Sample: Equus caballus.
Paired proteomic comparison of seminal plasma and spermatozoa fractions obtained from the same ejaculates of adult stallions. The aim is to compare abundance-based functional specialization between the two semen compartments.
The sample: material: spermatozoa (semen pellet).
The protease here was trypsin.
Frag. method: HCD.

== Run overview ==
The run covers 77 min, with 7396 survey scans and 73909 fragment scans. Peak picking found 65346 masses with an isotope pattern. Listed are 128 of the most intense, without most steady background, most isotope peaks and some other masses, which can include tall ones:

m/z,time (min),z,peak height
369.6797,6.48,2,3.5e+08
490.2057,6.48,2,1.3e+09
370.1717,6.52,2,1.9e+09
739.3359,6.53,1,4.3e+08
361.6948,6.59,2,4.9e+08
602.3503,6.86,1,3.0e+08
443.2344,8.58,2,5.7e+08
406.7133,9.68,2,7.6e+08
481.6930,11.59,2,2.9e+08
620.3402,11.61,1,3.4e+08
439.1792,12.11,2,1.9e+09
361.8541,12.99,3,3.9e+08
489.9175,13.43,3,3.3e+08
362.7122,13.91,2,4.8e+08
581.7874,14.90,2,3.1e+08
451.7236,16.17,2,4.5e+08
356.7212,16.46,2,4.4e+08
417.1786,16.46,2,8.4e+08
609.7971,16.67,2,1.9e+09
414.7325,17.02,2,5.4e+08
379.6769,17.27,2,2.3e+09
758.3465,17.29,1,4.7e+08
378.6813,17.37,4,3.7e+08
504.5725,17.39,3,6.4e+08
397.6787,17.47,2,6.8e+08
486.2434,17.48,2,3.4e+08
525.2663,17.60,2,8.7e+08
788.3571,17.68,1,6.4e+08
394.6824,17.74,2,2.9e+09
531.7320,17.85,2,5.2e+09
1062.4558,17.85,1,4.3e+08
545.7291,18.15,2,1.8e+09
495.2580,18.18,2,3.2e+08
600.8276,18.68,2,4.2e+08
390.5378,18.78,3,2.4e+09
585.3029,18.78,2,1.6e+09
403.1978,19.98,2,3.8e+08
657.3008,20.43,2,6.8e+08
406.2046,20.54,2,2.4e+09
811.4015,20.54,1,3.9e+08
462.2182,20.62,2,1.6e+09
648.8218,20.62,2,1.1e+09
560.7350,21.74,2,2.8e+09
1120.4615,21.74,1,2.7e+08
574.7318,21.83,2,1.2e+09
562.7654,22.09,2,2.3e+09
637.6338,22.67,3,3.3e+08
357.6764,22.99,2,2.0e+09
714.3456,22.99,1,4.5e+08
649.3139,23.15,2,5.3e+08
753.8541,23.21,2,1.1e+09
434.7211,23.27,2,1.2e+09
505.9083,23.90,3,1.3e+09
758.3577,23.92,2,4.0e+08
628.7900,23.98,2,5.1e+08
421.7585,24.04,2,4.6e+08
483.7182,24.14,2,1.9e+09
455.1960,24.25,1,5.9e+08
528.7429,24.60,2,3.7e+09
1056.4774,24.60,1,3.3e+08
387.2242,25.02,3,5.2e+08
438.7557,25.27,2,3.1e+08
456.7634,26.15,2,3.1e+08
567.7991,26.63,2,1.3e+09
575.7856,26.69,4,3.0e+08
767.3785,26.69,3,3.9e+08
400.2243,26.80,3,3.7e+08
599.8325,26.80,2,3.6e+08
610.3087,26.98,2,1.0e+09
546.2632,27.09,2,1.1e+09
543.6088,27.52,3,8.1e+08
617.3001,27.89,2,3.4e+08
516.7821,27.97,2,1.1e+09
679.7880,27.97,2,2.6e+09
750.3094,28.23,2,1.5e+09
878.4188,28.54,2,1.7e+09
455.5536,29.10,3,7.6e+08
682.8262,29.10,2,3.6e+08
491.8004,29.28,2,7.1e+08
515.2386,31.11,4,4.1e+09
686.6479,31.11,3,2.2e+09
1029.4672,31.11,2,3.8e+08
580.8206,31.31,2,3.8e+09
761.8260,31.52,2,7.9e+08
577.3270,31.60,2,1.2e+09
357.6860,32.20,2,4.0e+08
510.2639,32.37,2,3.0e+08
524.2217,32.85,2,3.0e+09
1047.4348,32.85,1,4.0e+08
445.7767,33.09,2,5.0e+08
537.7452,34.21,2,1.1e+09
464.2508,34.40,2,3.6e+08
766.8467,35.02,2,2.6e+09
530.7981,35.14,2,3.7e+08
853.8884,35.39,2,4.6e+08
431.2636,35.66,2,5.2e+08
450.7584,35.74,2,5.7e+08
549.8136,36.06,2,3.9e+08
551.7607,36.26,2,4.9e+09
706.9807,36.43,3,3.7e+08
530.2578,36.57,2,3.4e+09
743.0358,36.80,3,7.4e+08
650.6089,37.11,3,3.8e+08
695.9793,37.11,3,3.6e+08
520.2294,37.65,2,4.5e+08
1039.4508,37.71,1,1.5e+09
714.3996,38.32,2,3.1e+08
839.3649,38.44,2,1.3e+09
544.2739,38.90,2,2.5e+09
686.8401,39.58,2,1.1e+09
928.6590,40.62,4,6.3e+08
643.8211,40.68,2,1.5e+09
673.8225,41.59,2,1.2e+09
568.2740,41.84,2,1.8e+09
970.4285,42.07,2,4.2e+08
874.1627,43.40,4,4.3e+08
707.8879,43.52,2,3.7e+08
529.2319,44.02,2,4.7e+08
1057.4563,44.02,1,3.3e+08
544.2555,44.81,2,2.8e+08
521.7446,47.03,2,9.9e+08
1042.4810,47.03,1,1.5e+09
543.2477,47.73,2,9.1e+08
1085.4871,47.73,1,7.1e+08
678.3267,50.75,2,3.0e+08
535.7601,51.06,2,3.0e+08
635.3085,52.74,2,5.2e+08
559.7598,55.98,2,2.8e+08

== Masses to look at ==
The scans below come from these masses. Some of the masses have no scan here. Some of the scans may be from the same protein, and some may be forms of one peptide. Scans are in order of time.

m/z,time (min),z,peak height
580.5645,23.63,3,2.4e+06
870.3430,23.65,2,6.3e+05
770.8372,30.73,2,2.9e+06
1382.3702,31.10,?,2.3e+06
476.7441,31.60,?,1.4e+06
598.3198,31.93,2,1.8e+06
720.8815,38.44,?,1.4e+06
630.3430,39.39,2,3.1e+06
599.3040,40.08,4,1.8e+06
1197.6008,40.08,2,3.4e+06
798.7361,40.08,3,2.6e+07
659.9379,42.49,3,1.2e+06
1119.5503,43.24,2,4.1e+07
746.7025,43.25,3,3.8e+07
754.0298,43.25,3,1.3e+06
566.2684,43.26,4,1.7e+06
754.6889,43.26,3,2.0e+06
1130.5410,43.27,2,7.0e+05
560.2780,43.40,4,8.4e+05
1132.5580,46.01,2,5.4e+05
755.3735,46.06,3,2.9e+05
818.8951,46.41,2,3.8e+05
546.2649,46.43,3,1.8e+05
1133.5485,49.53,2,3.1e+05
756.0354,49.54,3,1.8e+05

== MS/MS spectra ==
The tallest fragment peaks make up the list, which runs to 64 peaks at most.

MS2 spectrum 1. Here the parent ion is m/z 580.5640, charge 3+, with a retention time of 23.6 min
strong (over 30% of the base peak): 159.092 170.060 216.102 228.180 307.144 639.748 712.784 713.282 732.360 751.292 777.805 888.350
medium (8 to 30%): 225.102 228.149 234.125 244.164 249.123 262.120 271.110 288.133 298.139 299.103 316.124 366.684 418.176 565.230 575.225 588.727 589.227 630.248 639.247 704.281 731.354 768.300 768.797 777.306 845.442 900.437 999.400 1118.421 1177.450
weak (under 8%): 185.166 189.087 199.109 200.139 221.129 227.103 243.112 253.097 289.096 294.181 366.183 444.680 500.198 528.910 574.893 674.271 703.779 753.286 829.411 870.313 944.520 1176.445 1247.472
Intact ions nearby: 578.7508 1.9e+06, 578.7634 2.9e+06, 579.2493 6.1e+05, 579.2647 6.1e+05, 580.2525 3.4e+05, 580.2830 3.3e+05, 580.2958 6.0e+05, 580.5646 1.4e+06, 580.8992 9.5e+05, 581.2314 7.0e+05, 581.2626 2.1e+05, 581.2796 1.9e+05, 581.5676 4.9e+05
Best candidate: WEFTC[Carbamidomethyl]QHGEEEC[Carbamidomethyl]K
ID confidence: 0.99
Protein: Gamma-interferon-inducible lysosomal thiol reductase (IFI30, F7BN14)
Ions assigned: 159.092 Imm-W, 713.282 y11^2 M+1, 751.292 y6, 307.144 y2, 639.748 y10^2 M+1, 712.784 y11^2, 888.350 y7, 639.247 y10^2, 768.797 y12-NH3^2, 288.133 a2, 768.300 y12-H2O^2, 316.124 b2, 589.227 y9^2 M+1, 588.727 y9^2, 777.306 y12^2, 575.225 precursor-NH3^3 M+1, 704.281 y11-NH3^2, 999.400 y8-NH3, 418.176 y3-H2O, 565.230 y4, 630.248 y10-H2O^2, 1177.450 y9 M+1, 500.198 y8-NH3^2, 1176.445 y9, 574.893 precursor-NH3^3, 444.680 y7^2, 703.779 y11-H2O^2

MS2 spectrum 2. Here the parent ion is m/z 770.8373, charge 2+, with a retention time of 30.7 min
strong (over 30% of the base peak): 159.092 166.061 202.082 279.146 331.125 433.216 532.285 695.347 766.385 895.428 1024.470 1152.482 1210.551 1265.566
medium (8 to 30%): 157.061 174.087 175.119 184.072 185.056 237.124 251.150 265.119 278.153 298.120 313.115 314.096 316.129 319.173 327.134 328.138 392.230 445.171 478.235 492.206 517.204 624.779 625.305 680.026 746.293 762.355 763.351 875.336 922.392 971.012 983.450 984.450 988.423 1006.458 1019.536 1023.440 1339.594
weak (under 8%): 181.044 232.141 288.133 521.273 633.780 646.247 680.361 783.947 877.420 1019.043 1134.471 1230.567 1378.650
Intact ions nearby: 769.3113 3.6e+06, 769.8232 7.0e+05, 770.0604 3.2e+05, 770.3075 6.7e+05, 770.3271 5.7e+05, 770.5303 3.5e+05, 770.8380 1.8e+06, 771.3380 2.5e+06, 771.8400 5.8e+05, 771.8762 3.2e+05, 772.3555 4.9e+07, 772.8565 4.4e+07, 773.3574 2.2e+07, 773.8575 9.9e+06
Best candidate: NSEWEEAYVNSGR
ID confidence: 0.99
Protein: PMIS2 transmembrane protein (LOC102150892, A0A9L0TP34)
Ions assigned: 1024.470 y9, 202.082 b2, 1210.551 y10, 895.428 y8, 766.385 y7, 695.347 y6, 331.125 b3, 159.092 Imm-W, 532.285 y5, 433.216 y4, 313.115 b3-H2O, 174.087 a2, 1339.594 y11, 316.129 internal EW, 185.056 b2-NH3, 184.072 b2-H2O, 175.119 y1, 517.204 b4, 1006.458 y9-H2O, 319.173 y3, 445.171 internal EWE, 314.096 b3-NH3, 298.120 internal EW-H2O, 646.247 b5, 288.133 internal EW-CO, 232.141 y2, 877.420 y8-H2O

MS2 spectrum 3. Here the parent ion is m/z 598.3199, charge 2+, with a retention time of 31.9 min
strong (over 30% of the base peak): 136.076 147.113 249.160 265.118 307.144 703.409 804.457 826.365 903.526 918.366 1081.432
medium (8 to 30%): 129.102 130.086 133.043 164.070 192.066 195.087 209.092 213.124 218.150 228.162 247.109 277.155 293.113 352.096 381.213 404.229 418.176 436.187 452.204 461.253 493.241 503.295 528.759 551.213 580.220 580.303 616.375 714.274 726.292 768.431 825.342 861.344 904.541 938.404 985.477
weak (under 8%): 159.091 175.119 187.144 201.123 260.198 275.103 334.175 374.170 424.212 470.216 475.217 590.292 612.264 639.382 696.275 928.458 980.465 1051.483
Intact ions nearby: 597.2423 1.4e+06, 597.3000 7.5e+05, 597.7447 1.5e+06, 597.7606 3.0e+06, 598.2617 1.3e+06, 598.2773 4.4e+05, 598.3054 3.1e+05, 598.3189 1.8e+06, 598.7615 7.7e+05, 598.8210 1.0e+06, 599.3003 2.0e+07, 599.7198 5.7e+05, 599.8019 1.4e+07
Best candidate: EYVTSITNLR
ID confidence: 0.99
Protein: Lactotransferrin (LTF, O77811)
Ions assigned: 136.076 Imm-Y, 804.457 y7, 703.409 y6, 265.118 a2, 903.526 y8, 293.113 b2, 503.295 y4, 616.375 y5, 175.119 y1, 475.217 b4-H2O, 374.170 b3-H2O, 275.103 b2-H2O

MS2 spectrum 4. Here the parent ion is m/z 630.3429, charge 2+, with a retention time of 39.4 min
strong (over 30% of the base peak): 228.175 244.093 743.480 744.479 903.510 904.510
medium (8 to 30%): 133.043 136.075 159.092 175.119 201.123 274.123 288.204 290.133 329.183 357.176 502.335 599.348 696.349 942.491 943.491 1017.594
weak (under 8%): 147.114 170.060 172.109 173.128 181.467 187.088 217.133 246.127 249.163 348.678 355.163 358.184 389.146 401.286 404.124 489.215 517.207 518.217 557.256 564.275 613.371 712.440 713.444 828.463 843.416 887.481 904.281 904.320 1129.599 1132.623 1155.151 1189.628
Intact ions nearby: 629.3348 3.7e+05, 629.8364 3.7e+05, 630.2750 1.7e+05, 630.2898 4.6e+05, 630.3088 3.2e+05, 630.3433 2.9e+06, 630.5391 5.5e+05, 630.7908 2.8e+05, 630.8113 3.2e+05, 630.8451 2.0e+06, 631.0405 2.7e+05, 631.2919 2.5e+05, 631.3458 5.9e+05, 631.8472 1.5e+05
Best candidate: AGDLC[Carbamidomethyl]LQTLLR
ID confidence: 0.99
Protein: Gamma-interferon-inducible lysosomal thiol reductase (IFI30, F7BN14)
Ions assigned: 244.093 b3, 743.480 y6, 903.510 y7, 329.183 a4, 175.119 y1, 502.335 y4, 357.176 b4, 133.043 Imm-C(cam), 288.204 y2, 401.286 y3, 613.371 y5-NH3, 517.207 b5, 489.215 a5, 389.146 internal DLC[Carbamidomethyl]

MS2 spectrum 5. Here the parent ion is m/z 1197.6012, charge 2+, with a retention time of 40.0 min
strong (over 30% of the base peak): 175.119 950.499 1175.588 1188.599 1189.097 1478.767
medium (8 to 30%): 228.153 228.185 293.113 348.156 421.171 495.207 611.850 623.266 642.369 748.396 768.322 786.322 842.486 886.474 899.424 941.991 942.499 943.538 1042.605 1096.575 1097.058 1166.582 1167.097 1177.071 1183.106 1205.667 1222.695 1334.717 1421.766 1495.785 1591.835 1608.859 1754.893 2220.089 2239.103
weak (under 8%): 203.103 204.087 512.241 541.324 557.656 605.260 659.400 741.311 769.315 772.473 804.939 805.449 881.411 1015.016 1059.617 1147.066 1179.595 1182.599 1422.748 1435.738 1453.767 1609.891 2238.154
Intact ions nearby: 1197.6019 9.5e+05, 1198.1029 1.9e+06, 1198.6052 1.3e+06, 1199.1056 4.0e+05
Best candidate: TTYEQYLGSEYVTSITNLRR
ID confidence: 0.99
Protein: Lactotransferrin (LTF, O77811)
Ions assigned: 1189.097 precursor-NH3^2, 1188.599 precursor-H2O^2, 175.119 y1, 950.499 y16^2, 1478.767 y13-NH3, 1495.785 y13, 943.538 y8-NH3, 1591.835 y14-NH3, 623.266 b5, 1222.695 y10, 421.171 internal YEQ, 348.156 b3-H2O, 786.322 b6, 495.207 b4, 1754.893 y15-NH3, 1421.766 y12-NH3, 642.369 y5-NH3, 942.499 y16-NH3^2 M+1, 1042.605 y9-NH3, 1205.667 y10-NH3, 768.322 b6-H2O, 1334.717 y11-NH3, 2220.089 b19, 748.396 y13^2, 293.113 internal YE, 886.474 y15^2, 842.486 y7-NH3, 1608.859 y14, 899.424 b7, 941.991 y16-NH3^2, 611.850 y10^2, 881.411 b7-H2O, 605.260 b5-H2O, 1015.016 y17^2, 659.400 y5, 203.103 b2, 769.315 b6-NH3, 541.324 y4-NH3, 1059.617 y9, 804.939 y14^2, 1147.066 y19^2, 772.473 y6

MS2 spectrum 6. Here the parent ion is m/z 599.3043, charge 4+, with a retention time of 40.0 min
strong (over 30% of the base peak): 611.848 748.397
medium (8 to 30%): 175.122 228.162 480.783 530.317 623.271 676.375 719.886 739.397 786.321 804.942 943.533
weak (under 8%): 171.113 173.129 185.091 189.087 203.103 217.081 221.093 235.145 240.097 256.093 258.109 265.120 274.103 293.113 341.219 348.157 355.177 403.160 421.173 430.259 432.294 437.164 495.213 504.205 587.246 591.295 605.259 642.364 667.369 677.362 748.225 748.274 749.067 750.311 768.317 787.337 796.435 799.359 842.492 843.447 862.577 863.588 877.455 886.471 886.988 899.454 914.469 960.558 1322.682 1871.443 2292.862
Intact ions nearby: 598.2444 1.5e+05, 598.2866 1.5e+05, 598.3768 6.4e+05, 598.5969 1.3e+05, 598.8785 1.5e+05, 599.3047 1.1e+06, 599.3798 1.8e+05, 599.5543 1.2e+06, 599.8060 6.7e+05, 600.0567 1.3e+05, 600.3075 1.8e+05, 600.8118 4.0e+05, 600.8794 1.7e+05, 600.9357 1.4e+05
Same neutral mass as scan 5, in a different charge state and at about the same time. Recurring here: that scan's b2, b4, b5, y1, y10^2, y13^2, y14^2 and y15^2.
Best candidate: TTYEQYLGSEYVTSITNLRR
ID confidence: 0.99
Protein: Lactotransferrin (LTF, O77811)
Ions assigned: 748.397 y13^2, 611.848 y10^2, 480.783 y8^2, 530.317 y9^2, 676.375 y11^2, 739.397 y13-H2O^2, 804.942 y14^2, 719.886 y12^2, 175.122 y1, 623.271 b5, 943.533 y8-NH3, 265.120 internal TY, 421.173 internal YEQ, 203.103 b2, 495.213 b4, 430.259 y7^2, 348.157 b3-H2O, 293.113 internal YE, 886.471 y15^2, 256.093 internal GSE-H2O, 605.259 b5-H2O, 768.317 b6-H2O, 796.435 y14-NH3^2, 842.492 y7-NH3, 667.369 y11-H2O^2, 217.081 internal SE, 960.558 y8, 642.364 y5-NH3, 240.097 internal EQ-H2O, 258.109 internal EQ, 171.113 internal LG, 185.091 b2-H2O, 437.164 internal GSEY, 403.160 internal YEQ-H2O, 274.103 internal GSE, 189.087 internal TS

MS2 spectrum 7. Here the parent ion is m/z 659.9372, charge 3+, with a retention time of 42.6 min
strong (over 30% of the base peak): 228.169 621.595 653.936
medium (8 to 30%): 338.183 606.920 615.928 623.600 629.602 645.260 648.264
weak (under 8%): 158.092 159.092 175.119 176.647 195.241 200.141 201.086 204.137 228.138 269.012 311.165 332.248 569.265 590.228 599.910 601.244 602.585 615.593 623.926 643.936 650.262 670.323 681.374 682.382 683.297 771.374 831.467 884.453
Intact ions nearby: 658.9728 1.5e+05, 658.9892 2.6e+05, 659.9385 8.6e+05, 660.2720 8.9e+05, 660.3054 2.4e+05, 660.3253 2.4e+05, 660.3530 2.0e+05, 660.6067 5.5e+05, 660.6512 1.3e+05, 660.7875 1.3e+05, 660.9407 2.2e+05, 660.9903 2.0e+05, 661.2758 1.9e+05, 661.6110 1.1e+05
Best candidate: no peptide assigned

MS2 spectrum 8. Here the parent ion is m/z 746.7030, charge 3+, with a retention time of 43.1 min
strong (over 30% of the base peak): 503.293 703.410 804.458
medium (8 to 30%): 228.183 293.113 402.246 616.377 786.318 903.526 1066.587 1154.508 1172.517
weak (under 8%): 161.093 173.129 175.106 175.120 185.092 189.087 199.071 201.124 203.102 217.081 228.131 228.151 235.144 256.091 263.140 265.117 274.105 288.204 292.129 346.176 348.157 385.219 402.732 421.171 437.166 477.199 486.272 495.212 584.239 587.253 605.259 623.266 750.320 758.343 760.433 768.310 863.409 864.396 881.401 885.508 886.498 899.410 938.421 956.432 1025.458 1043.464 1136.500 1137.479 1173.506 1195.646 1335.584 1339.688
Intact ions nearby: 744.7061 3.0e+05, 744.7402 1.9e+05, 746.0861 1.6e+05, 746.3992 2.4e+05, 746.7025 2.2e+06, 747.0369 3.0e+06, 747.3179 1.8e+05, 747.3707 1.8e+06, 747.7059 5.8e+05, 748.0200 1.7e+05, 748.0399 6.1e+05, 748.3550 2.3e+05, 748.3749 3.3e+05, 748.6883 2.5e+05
Against scan 5, this peptide measures about 156.10 Da lighter. Shared peaks include that scan's b2, b4, b5, b7 and y1. Shifted by that mass: that scan's y5 to 503.293 (y4 here), y6 to 616.377 (y5 here), y9 to 903.526 (y8 here), y10 to 1066.587 (y9 here), y13 to 1339.688 (y12 here).
Best candidate: TTYEQYLGSEYVTSITNLR
ID confidence: 0.99
Protein: Lactotransferrin (LTF, O77811)
Ions assigned: 804.458 y7, 703.410 y6, 503.293 y4, 903.526 y8, 616.377 y5, 1066.587 y9, 402.246 y3, 1154.508 b10-H2O, 1172.517 b10, 293.113 internal YE, 899.410 b7, 421.171 internal YEQ, 235.144 internal YV-CO, 203.102 b2, 623.266 b5, 956.432 b8, 175.120 y1, 256.091 internal GSE-H2O, 495.212 b4, 1025.458 b9-H2O, 173.129 internal VT-CO, 768.310 b6-H2O, 881.401 b7-H2O, 199.071 internal SE-H2O, 348.157 b3-H2O, 265.117 internal TY, 201.124 internal VT, 1339.688 y12, 189.087 internal TS, 938.421 b8-H2O, 1335.584 b11, 175.106 a2, 274.105 internal GSE, 605.259 b5-H2O, 292.129 internal QY, 288.204 y2, 477.199 b4-H2O, 1043.464 b9, 885.508 y8-H2O, 1195.646 y10, 385.219 y3-NH3, 217.081 internal SE, 437.166 internal GSEY, 402.732 y7^2, 185.092 b2-H2O, 584.239 internal YEQY, 263.140 internal YV, 161.093 internal TS-CO, 886.498 y8-NH3, 486.272 y4-NH3

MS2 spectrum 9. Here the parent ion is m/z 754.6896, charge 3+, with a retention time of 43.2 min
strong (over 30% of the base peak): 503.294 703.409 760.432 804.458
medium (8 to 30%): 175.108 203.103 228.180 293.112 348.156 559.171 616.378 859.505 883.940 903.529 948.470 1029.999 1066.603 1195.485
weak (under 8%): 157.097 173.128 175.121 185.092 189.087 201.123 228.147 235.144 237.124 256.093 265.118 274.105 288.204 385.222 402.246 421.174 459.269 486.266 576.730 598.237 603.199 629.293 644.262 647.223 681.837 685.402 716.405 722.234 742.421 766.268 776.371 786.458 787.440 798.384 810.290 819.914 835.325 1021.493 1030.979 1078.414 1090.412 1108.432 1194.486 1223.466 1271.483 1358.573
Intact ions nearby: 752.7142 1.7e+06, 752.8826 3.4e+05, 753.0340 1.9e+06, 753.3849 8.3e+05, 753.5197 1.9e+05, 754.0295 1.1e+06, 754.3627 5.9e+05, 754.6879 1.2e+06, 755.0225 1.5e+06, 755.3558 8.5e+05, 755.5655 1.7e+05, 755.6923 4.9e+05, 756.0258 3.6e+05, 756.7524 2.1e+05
Against scan 8, this peptide measures about 23.96 Da heavier. Recurring here: scan 8's y1, y2, y3, y4, y5, y6, y7 and y8. Moved by the same mass: scan 8's b5 to 647.223.
Best candidate: TTYEQYLGSEYVTSITNLR with an aluminium ion in place of three protons (+23.958 Da); the site is not settled
ID confidence: 0.90
Protein: Lactotransferrin (LTF, O77811)
Ions assigned: 804.458 y7, 703.409 y6, 503.294 y4, 616.378 y5, 903.529 y8, 203.103 b2, 175.108 a2, 348.156 b3-H2O, 293.112 internal EY, 402.246 y3, 385.222 y3-NH3, 265.118 internal TY, 175.121 y1, 173.128 internal VT-CO, 185.092 b2-H2O, 189.087 internal TS, 288.204 y2, 201.123 internal VT, 647.223 b5, 256.093 internal GSE-H2O, 810.290 b6, 685.402 y6-H2O, 237.124 internal TY-CO, 486.266 y4-NH3, 274.105 internal GSE

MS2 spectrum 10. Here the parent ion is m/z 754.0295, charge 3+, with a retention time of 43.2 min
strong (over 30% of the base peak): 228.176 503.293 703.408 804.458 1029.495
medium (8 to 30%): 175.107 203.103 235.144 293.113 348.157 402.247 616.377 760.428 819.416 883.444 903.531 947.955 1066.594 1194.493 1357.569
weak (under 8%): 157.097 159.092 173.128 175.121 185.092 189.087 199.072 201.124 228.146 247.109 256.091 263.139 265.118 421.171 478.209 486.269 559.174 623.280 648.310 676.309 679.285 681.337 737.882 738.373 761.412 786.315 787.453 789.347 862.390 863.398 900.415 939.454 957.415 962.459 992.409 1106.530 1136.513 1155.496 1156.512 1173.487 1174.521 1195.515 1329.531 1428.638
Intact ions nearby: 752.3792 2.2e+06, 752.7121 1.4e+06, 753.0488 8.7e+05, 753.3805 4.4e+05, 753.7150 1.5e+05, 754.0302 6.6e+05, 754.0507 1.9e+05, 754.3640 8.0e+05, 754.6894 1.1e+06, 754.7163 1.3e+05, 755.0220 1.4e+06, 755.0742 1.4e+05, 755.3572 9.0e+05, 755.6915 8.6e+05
Relative to scan 8, the neutral mass is about 21.98 Da heavier. Shared peaks include scan 8's y1, y3, y4, y5, y6, y7, y8 and y9. Shifted by that mass: that scan's b10 to 1194.493, b11 to 1357.569.
Best candidate: TTYEQYLGSEYVTSITNLR plus a sodium ion in place of a proton (+21.982 Da), site not determined
ID confidence: 0.90
Protein: Lactotransferrin (LTF, O77811)
Ions assigned: 804.458 y7, 703.408 y6, 503.293 y4, 1029.495 y17^2, 616.377 y5, 903.531 y8, 1194.493 b10, 883.444 y15^2, 203.103 b2, 947.955 y16^2, 1357.569 b11, 1066.594 y9, 175.107 a2, 819.416 y14^2, 348.157 b3-H2O, 293.113 internal YE, 402.247 y3, 235.144 internal YV-CO, 175.121 y1, 173.128 internal VT-CO, 681.337 y12^2, 265.118 internal TY, 421.171 internal YEQ, 737.882 y13^2, 185.092 b2-H2O, 263.139 internal YV, 201.124 internal VT, 189.087 internal TS, 939.454 y16-NH3^2, 247.109 internal TY-H2O, 486.269 y4-NH3

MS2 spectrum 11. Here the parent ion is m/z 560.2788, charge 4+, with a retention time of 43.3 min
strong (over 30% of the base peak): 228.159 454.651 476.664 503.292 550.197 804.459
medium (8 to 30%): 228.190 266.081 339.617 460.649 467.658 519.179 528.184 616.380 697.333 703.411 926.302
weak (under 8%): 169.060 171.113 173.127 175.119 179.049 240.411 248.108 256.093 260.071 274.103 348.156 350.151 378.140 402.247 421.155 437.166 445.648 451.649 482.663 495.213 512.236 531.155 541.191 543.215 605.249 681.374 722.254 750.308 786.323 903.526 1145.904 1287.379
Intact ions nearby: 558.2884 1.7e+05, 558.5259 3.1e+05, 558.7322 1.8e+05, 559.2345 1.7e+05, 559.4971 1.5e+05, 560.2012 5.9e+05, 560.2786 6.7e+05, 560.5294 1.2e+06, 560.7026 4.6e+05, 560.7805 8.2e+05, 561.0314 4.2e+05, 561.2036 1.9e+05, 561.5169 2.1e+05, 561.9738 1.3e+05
The same neutral mass as scan 8, at another charge and at about the same time. Recurring here: scan 8's b4, y1, y3, y4, y5, y6, y7 and y8.
Best candidate: TTYEQYLGSEYVTSITNLR
ID confidence: 0.99
Protein: Lactotransferrin (LTF, O77811)
Ions assigned: 804.459 y7, 503.292 y4, 703.411 y6, 616.380 y5, 402.247 y3, 175.119 y1, 903.526 y8, 495.213 b4, 437.166 internal GSEY, 256.093 internal GSE-H2O, 274.103 internal GSE, 348.156 b3-H2O

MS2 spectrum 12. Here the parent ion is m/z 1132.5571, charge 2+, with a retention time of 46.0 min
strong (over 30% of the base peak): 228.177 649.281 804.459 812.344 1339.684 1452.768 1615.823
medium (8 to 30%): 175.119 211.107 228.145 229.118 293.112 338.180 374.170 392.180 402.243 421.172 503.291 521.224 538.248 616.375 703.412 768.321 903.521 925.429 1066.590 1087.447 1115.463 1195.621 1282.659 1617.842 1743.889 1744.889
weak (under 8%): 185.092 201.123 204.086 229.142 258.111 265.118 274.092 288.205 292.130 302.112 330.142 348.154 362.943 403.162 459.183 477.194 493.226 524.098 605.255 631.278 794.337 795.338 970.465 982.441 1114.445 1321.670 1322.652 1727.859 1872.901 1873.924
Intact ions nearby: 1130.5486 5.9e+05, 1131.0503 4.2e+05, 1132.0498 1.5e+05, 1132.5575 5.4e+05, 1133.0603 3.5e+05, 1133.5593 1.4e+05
Compared with scan 8, the neutral mass is about 26.01 Da heavier. Shared peaks include that scan's y4, y5, y6, y7, y8, y9, y10 and y12. Shifted by that mass: that scan's b2 to 229.118, b4 to 521.224, b5 to 649.281, b7 to 925.429, b8 to 982.441.
Best candidate: [Delta:H(2)C(2)]-TTYEQYLGSEYVTSITNLR
ID confidence: 0.90
Protein: Lactotransferrin (LTF, O77811)
Ions assigned: 1339.684 y12, 1452.768 y13, 649.281 b5, 812.344 b6, 1615.823 y14, 804.459 y7, 521.224 b4, 1282.659 y11, 1066.590 y9, 503.291 y4, 903.521 y8, 229.118 b2, 421.172 internal YEQ, 703.412 y6, 392.180 b3, 175.119 y1, 211.107 b2-H2O, 1195.621 y10, 374.170 b3-H2O, 1744.889 y15 M+1, 293.112 internal YE, 925.429 b7, 1743.889 y15, 402.243 y3, 616.375 y5, 201.123 a2, 493.226 a4, 1321.670 y12-H2O, 1322.652 y12-NH3, 795.338 b6-H2O M+1, 982.441 b8, 794.337 b6-H2O, 288.205 y2, 631.278 b5-H2O, 292.130 internal QY, 403.162 internal YEQ-H2O, 265.118 internal TY

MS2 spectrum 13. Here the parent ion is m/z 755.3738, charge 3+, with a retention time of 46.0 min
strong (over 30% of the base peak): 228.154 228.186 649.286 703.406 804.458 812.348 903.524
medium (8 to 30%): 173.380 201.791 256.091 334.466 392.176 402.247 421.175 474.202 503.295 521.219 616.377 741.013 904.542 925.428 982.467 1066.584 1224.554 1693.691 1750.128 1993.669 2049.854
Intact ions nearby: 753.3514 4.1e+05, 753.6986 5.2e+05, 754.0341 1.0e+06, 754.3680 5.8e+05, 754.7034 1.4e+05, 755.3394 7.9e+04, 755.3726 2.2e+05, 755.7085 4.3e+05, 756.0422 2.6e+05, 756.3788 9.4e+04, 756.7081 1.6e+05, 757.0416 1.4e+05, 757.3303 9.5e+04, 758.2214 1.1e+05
Same neutral mass as scan 12, in a different charge state and at about the same time. Shared peaks include scan 12's b7, y3, y4, y5, y6, y7, y8 and y9.
Best candidate: [Delta:H(2)C(2)]-TTYEQYLGSEYVTSITNLR
ID confidence: 0.90
Protein: Lactotransferrin (LTF, O77811)
Ions assigned: 804.458 y7, 903.524 y8, 812.348 b6, 703.406 y6, 649.286 b5, 503.295 y4, 1066.584 y9, 925.428 b7, 521.219 b4, 616.377 y5, 982.467 b8, 402.247 y3, 392.176 b3, 421.175 internal YEQ

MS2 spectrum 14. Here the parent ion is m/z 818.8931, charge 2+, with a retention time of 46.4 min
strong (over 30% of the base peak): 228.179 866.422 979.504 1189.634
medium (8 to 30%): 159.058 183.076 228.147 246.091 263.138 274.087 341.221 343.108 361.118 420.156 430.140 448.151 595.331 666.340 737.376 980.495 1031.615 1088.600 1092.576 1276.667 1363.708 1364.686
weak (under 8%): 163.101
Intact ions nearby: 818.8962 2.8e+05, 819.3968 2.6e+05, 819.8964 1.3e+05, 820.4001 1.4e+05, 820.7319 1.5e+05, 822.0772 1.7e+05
Best candidate: [Delta:H(2)C(2)]-C[Carbamidomethyl]SSSPLLEAC[Carbamidomethyl]AFLR
ID confidence: 0.90
Protein: Lactotransferrin (LTF, O77811)
Ions assigned: 1189.634 y10, 866.422 y7, 979.504 y8, 1363.708 y12, 430.140 b4-H2O, 737.376 y6, 343.108 b3-H2O, 274.087 b2, 1276.667 y11, 246.091 a2, 361.118 b3, 420.156 a4, 595.331 y10^2, 1092.576 y9, 448.151 b4, 666.340 y5, 159.058 a1

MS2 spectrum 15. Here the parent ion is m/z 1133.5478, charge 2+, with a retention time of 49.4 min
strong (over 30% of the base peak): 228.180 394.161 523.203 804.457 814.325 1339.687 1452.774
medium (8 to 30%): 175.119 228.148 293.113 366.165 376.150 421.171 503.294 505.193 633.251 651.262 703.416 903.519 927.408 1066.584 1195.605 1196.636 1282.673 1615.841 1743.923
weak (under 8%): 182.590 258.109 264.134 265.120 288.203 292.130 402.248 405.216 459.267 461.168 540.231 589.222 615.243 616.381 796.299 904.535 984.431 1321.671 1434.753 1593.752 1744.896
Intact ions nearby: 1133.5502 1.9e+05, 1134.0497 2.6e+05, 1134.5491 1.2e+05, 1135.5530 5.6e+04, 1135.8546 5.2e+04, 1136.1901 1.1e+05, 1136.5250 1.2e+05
Relative to scan 8, this peptide measures about 27.99 Da heavier. Recurring here: scan 8's y3, y4, y5, y6, y7, y8, y9 and y12. Moved by the same mass: scan 8's b4 to 523.203, b5 to 651.262, b7 to 927.408, b8 to 984.431.
Best candidate: [Formyl]-TTYEQYLGSEYVTSITNLR
ID confidence: 0.85
Protein: Lactotransferrin (LTF, O77811)
Ions assigned: 1339.687 y12, 523.203 b4, 394.161 b3, 814.325 b6, 1452.774 y13, 804.457 y7, 1066.584 y9, 503.294 y4, 651.262 b5, 1282.673 y11, 703.416 y6, 1615.841 y14, 376.150 b3-H2O, 293.113 internal YE, 366.165 a3, 903.519 y8, 421.171 internal YEQ, 175.119 y1, 633.251 b5-H2O, 505.193 b4-H2O, 927.408 b7, 402.248 y3, 288.203 y2, 1434.753 y13-H2O, 1321.671 y12-H2O, 258.109 internal EQ, 616.381 y5, 405.216 internal QYL, 264.134 internal QY-CO, 265.120 internal TY, 292.130 internal QY, 984.431 b8

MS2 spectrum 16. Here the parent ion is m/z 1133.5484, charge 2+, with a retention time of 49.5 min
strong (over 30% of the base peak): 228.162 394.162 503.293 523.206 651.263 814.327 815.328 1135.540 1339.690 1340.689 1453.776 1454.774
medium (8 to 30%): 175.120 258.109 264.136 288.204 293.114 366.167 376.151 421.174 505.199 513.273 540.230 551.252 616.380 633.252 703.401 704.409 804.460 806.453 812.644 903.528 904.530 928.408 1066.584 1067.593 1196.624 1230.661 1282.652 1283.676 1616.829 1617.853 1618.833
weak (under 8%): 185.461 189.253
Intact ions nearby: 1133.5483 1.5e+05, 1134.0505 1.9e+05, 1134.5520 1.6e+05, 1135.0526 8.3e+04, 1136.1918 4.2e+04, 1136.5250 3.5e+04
The same precursor as scan 15 and at about the same time. Recurring here: that scan's y1, y2, y4, y5, y7, y8, y9 and y12.
Best candidate: [Formyl]-TTYEQYLGSEYVTSITNLR
ID confidence: 0.85
Protein: Lactotransferrin (LTF, O77811)
Ions assigned: 523.206 b4, 394.162 b3, 814.327 b6, 651.263 b5, 1339.690 y12, 503.293 y4, 804.460 y7, 376.151 b3-H2O, 421.174 internal YEQ, 175.120 y1, 1066.584 y9, 366.167 a3, 903.528 y8, 633.252 b5-H2O, 616.380 y5, 288.204 y2, 505.199 b4-H2O

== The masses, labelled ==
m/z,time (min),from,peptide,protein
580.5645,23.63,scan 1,WEFTC[Carbamidomethyl]QHGEEEC[Carbamidomethyl]K,IFI30
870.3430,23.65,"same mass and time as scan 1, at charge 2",WEFTC[Carbamidomethyl]QHGEEEC[Carbamidomethyl]K,IFI30
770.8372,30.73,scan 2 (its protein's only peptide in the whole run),NSEWEEAYVNSGR,PMIS2 transmembrane protein (A0A9L0TP34) (rests on one peptide)
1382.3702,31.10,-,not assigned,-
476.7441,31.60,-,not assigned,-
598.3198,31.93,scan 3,EYVTSITNLR,LTF
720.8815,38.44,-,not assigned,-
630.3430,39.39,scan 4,AGDLC[Carbamidomethyl]LQTLLR,IFI30
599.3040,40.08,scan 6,TTYEQYLGSEYVTSITNLRR,LTF
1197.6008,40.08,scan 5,TTYEQYLGSEYVTSITNLRR,LTF
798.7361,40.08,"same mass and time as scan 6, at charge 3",TTYEQYLGSEYVTSITNLRR,LTF
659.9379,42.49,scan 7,not assigned,-
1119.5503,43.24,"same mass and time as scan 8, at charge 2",TTYEQYLGSEYVTSITNLR,LTF
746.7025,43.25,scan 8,TTYEQYLGSEYVTSITNLR,LTF
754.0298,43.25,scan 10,TTYEQYLGSEYVTSITNLR with a sodium ion in place of a proton (+21.982 Da) (unlocalised),LTF
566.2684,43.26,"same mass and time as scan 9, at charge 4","TTYEQYLGSEYVTSITNLR, carrying an aluminium ion in place of three protons (+23.958 Da) at an undetermined site",LTF
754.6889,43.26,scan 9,"TTYEQYLGSEYVTSITNLR plus an aluminium ion in place of three protons (+23.958 Da), site not determined",LTF
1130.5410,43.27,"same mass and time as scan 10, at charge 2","TTYEQYLGSEYVTSITNLR plus a sodium ion in place of a proton (+21.982 Da), site not determined",LTF
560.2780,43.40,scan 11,TTYEQYLGSEYVTSITNLR,LTF
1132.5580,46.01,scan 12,[Delta:H(2)C(2)]-TTYEQYLGSEYVTSITNLR,LTF
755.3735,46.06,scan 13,[Delta:H(2)C(2)]-TTYEQYLGSEYVTSITNLR,LTF
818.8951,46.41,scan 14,[Delta:H(2)C(2)]-C[Carbamidomethyl]SSSPLLEAC[Carbamidomethyl]AFLR,LTF
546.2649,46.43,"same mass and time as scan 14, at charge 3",[Delta:H(2)C(2)]-C[Carbamidomethyl]SSSPLLEAC[Carbamidomethyl]AFLR,LTF
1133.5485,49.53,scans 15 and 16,[Formyl]-TTYEQYLGSEYVTSITNLR,LTF
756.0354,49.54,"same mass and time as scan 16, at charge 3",[Formyl]-TTYEQYLGSEYVTSITNLR,LTF

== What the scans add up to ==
- Scans 1 and 4: 2 peptides of Gamma-interferon-inducible lysosomal thiol reductase (IFI30, F7BN14). These scans cover residues 41-51 and 109-121 of its 246 residues.
- Scans 3, 5, 6, 8, 9, 10, 11, 12, 13, 14, 15 and 16: 4 peptides of Lactotransferrin (LTF, O77811). These scans cover residues 661-694 of its 695 residues.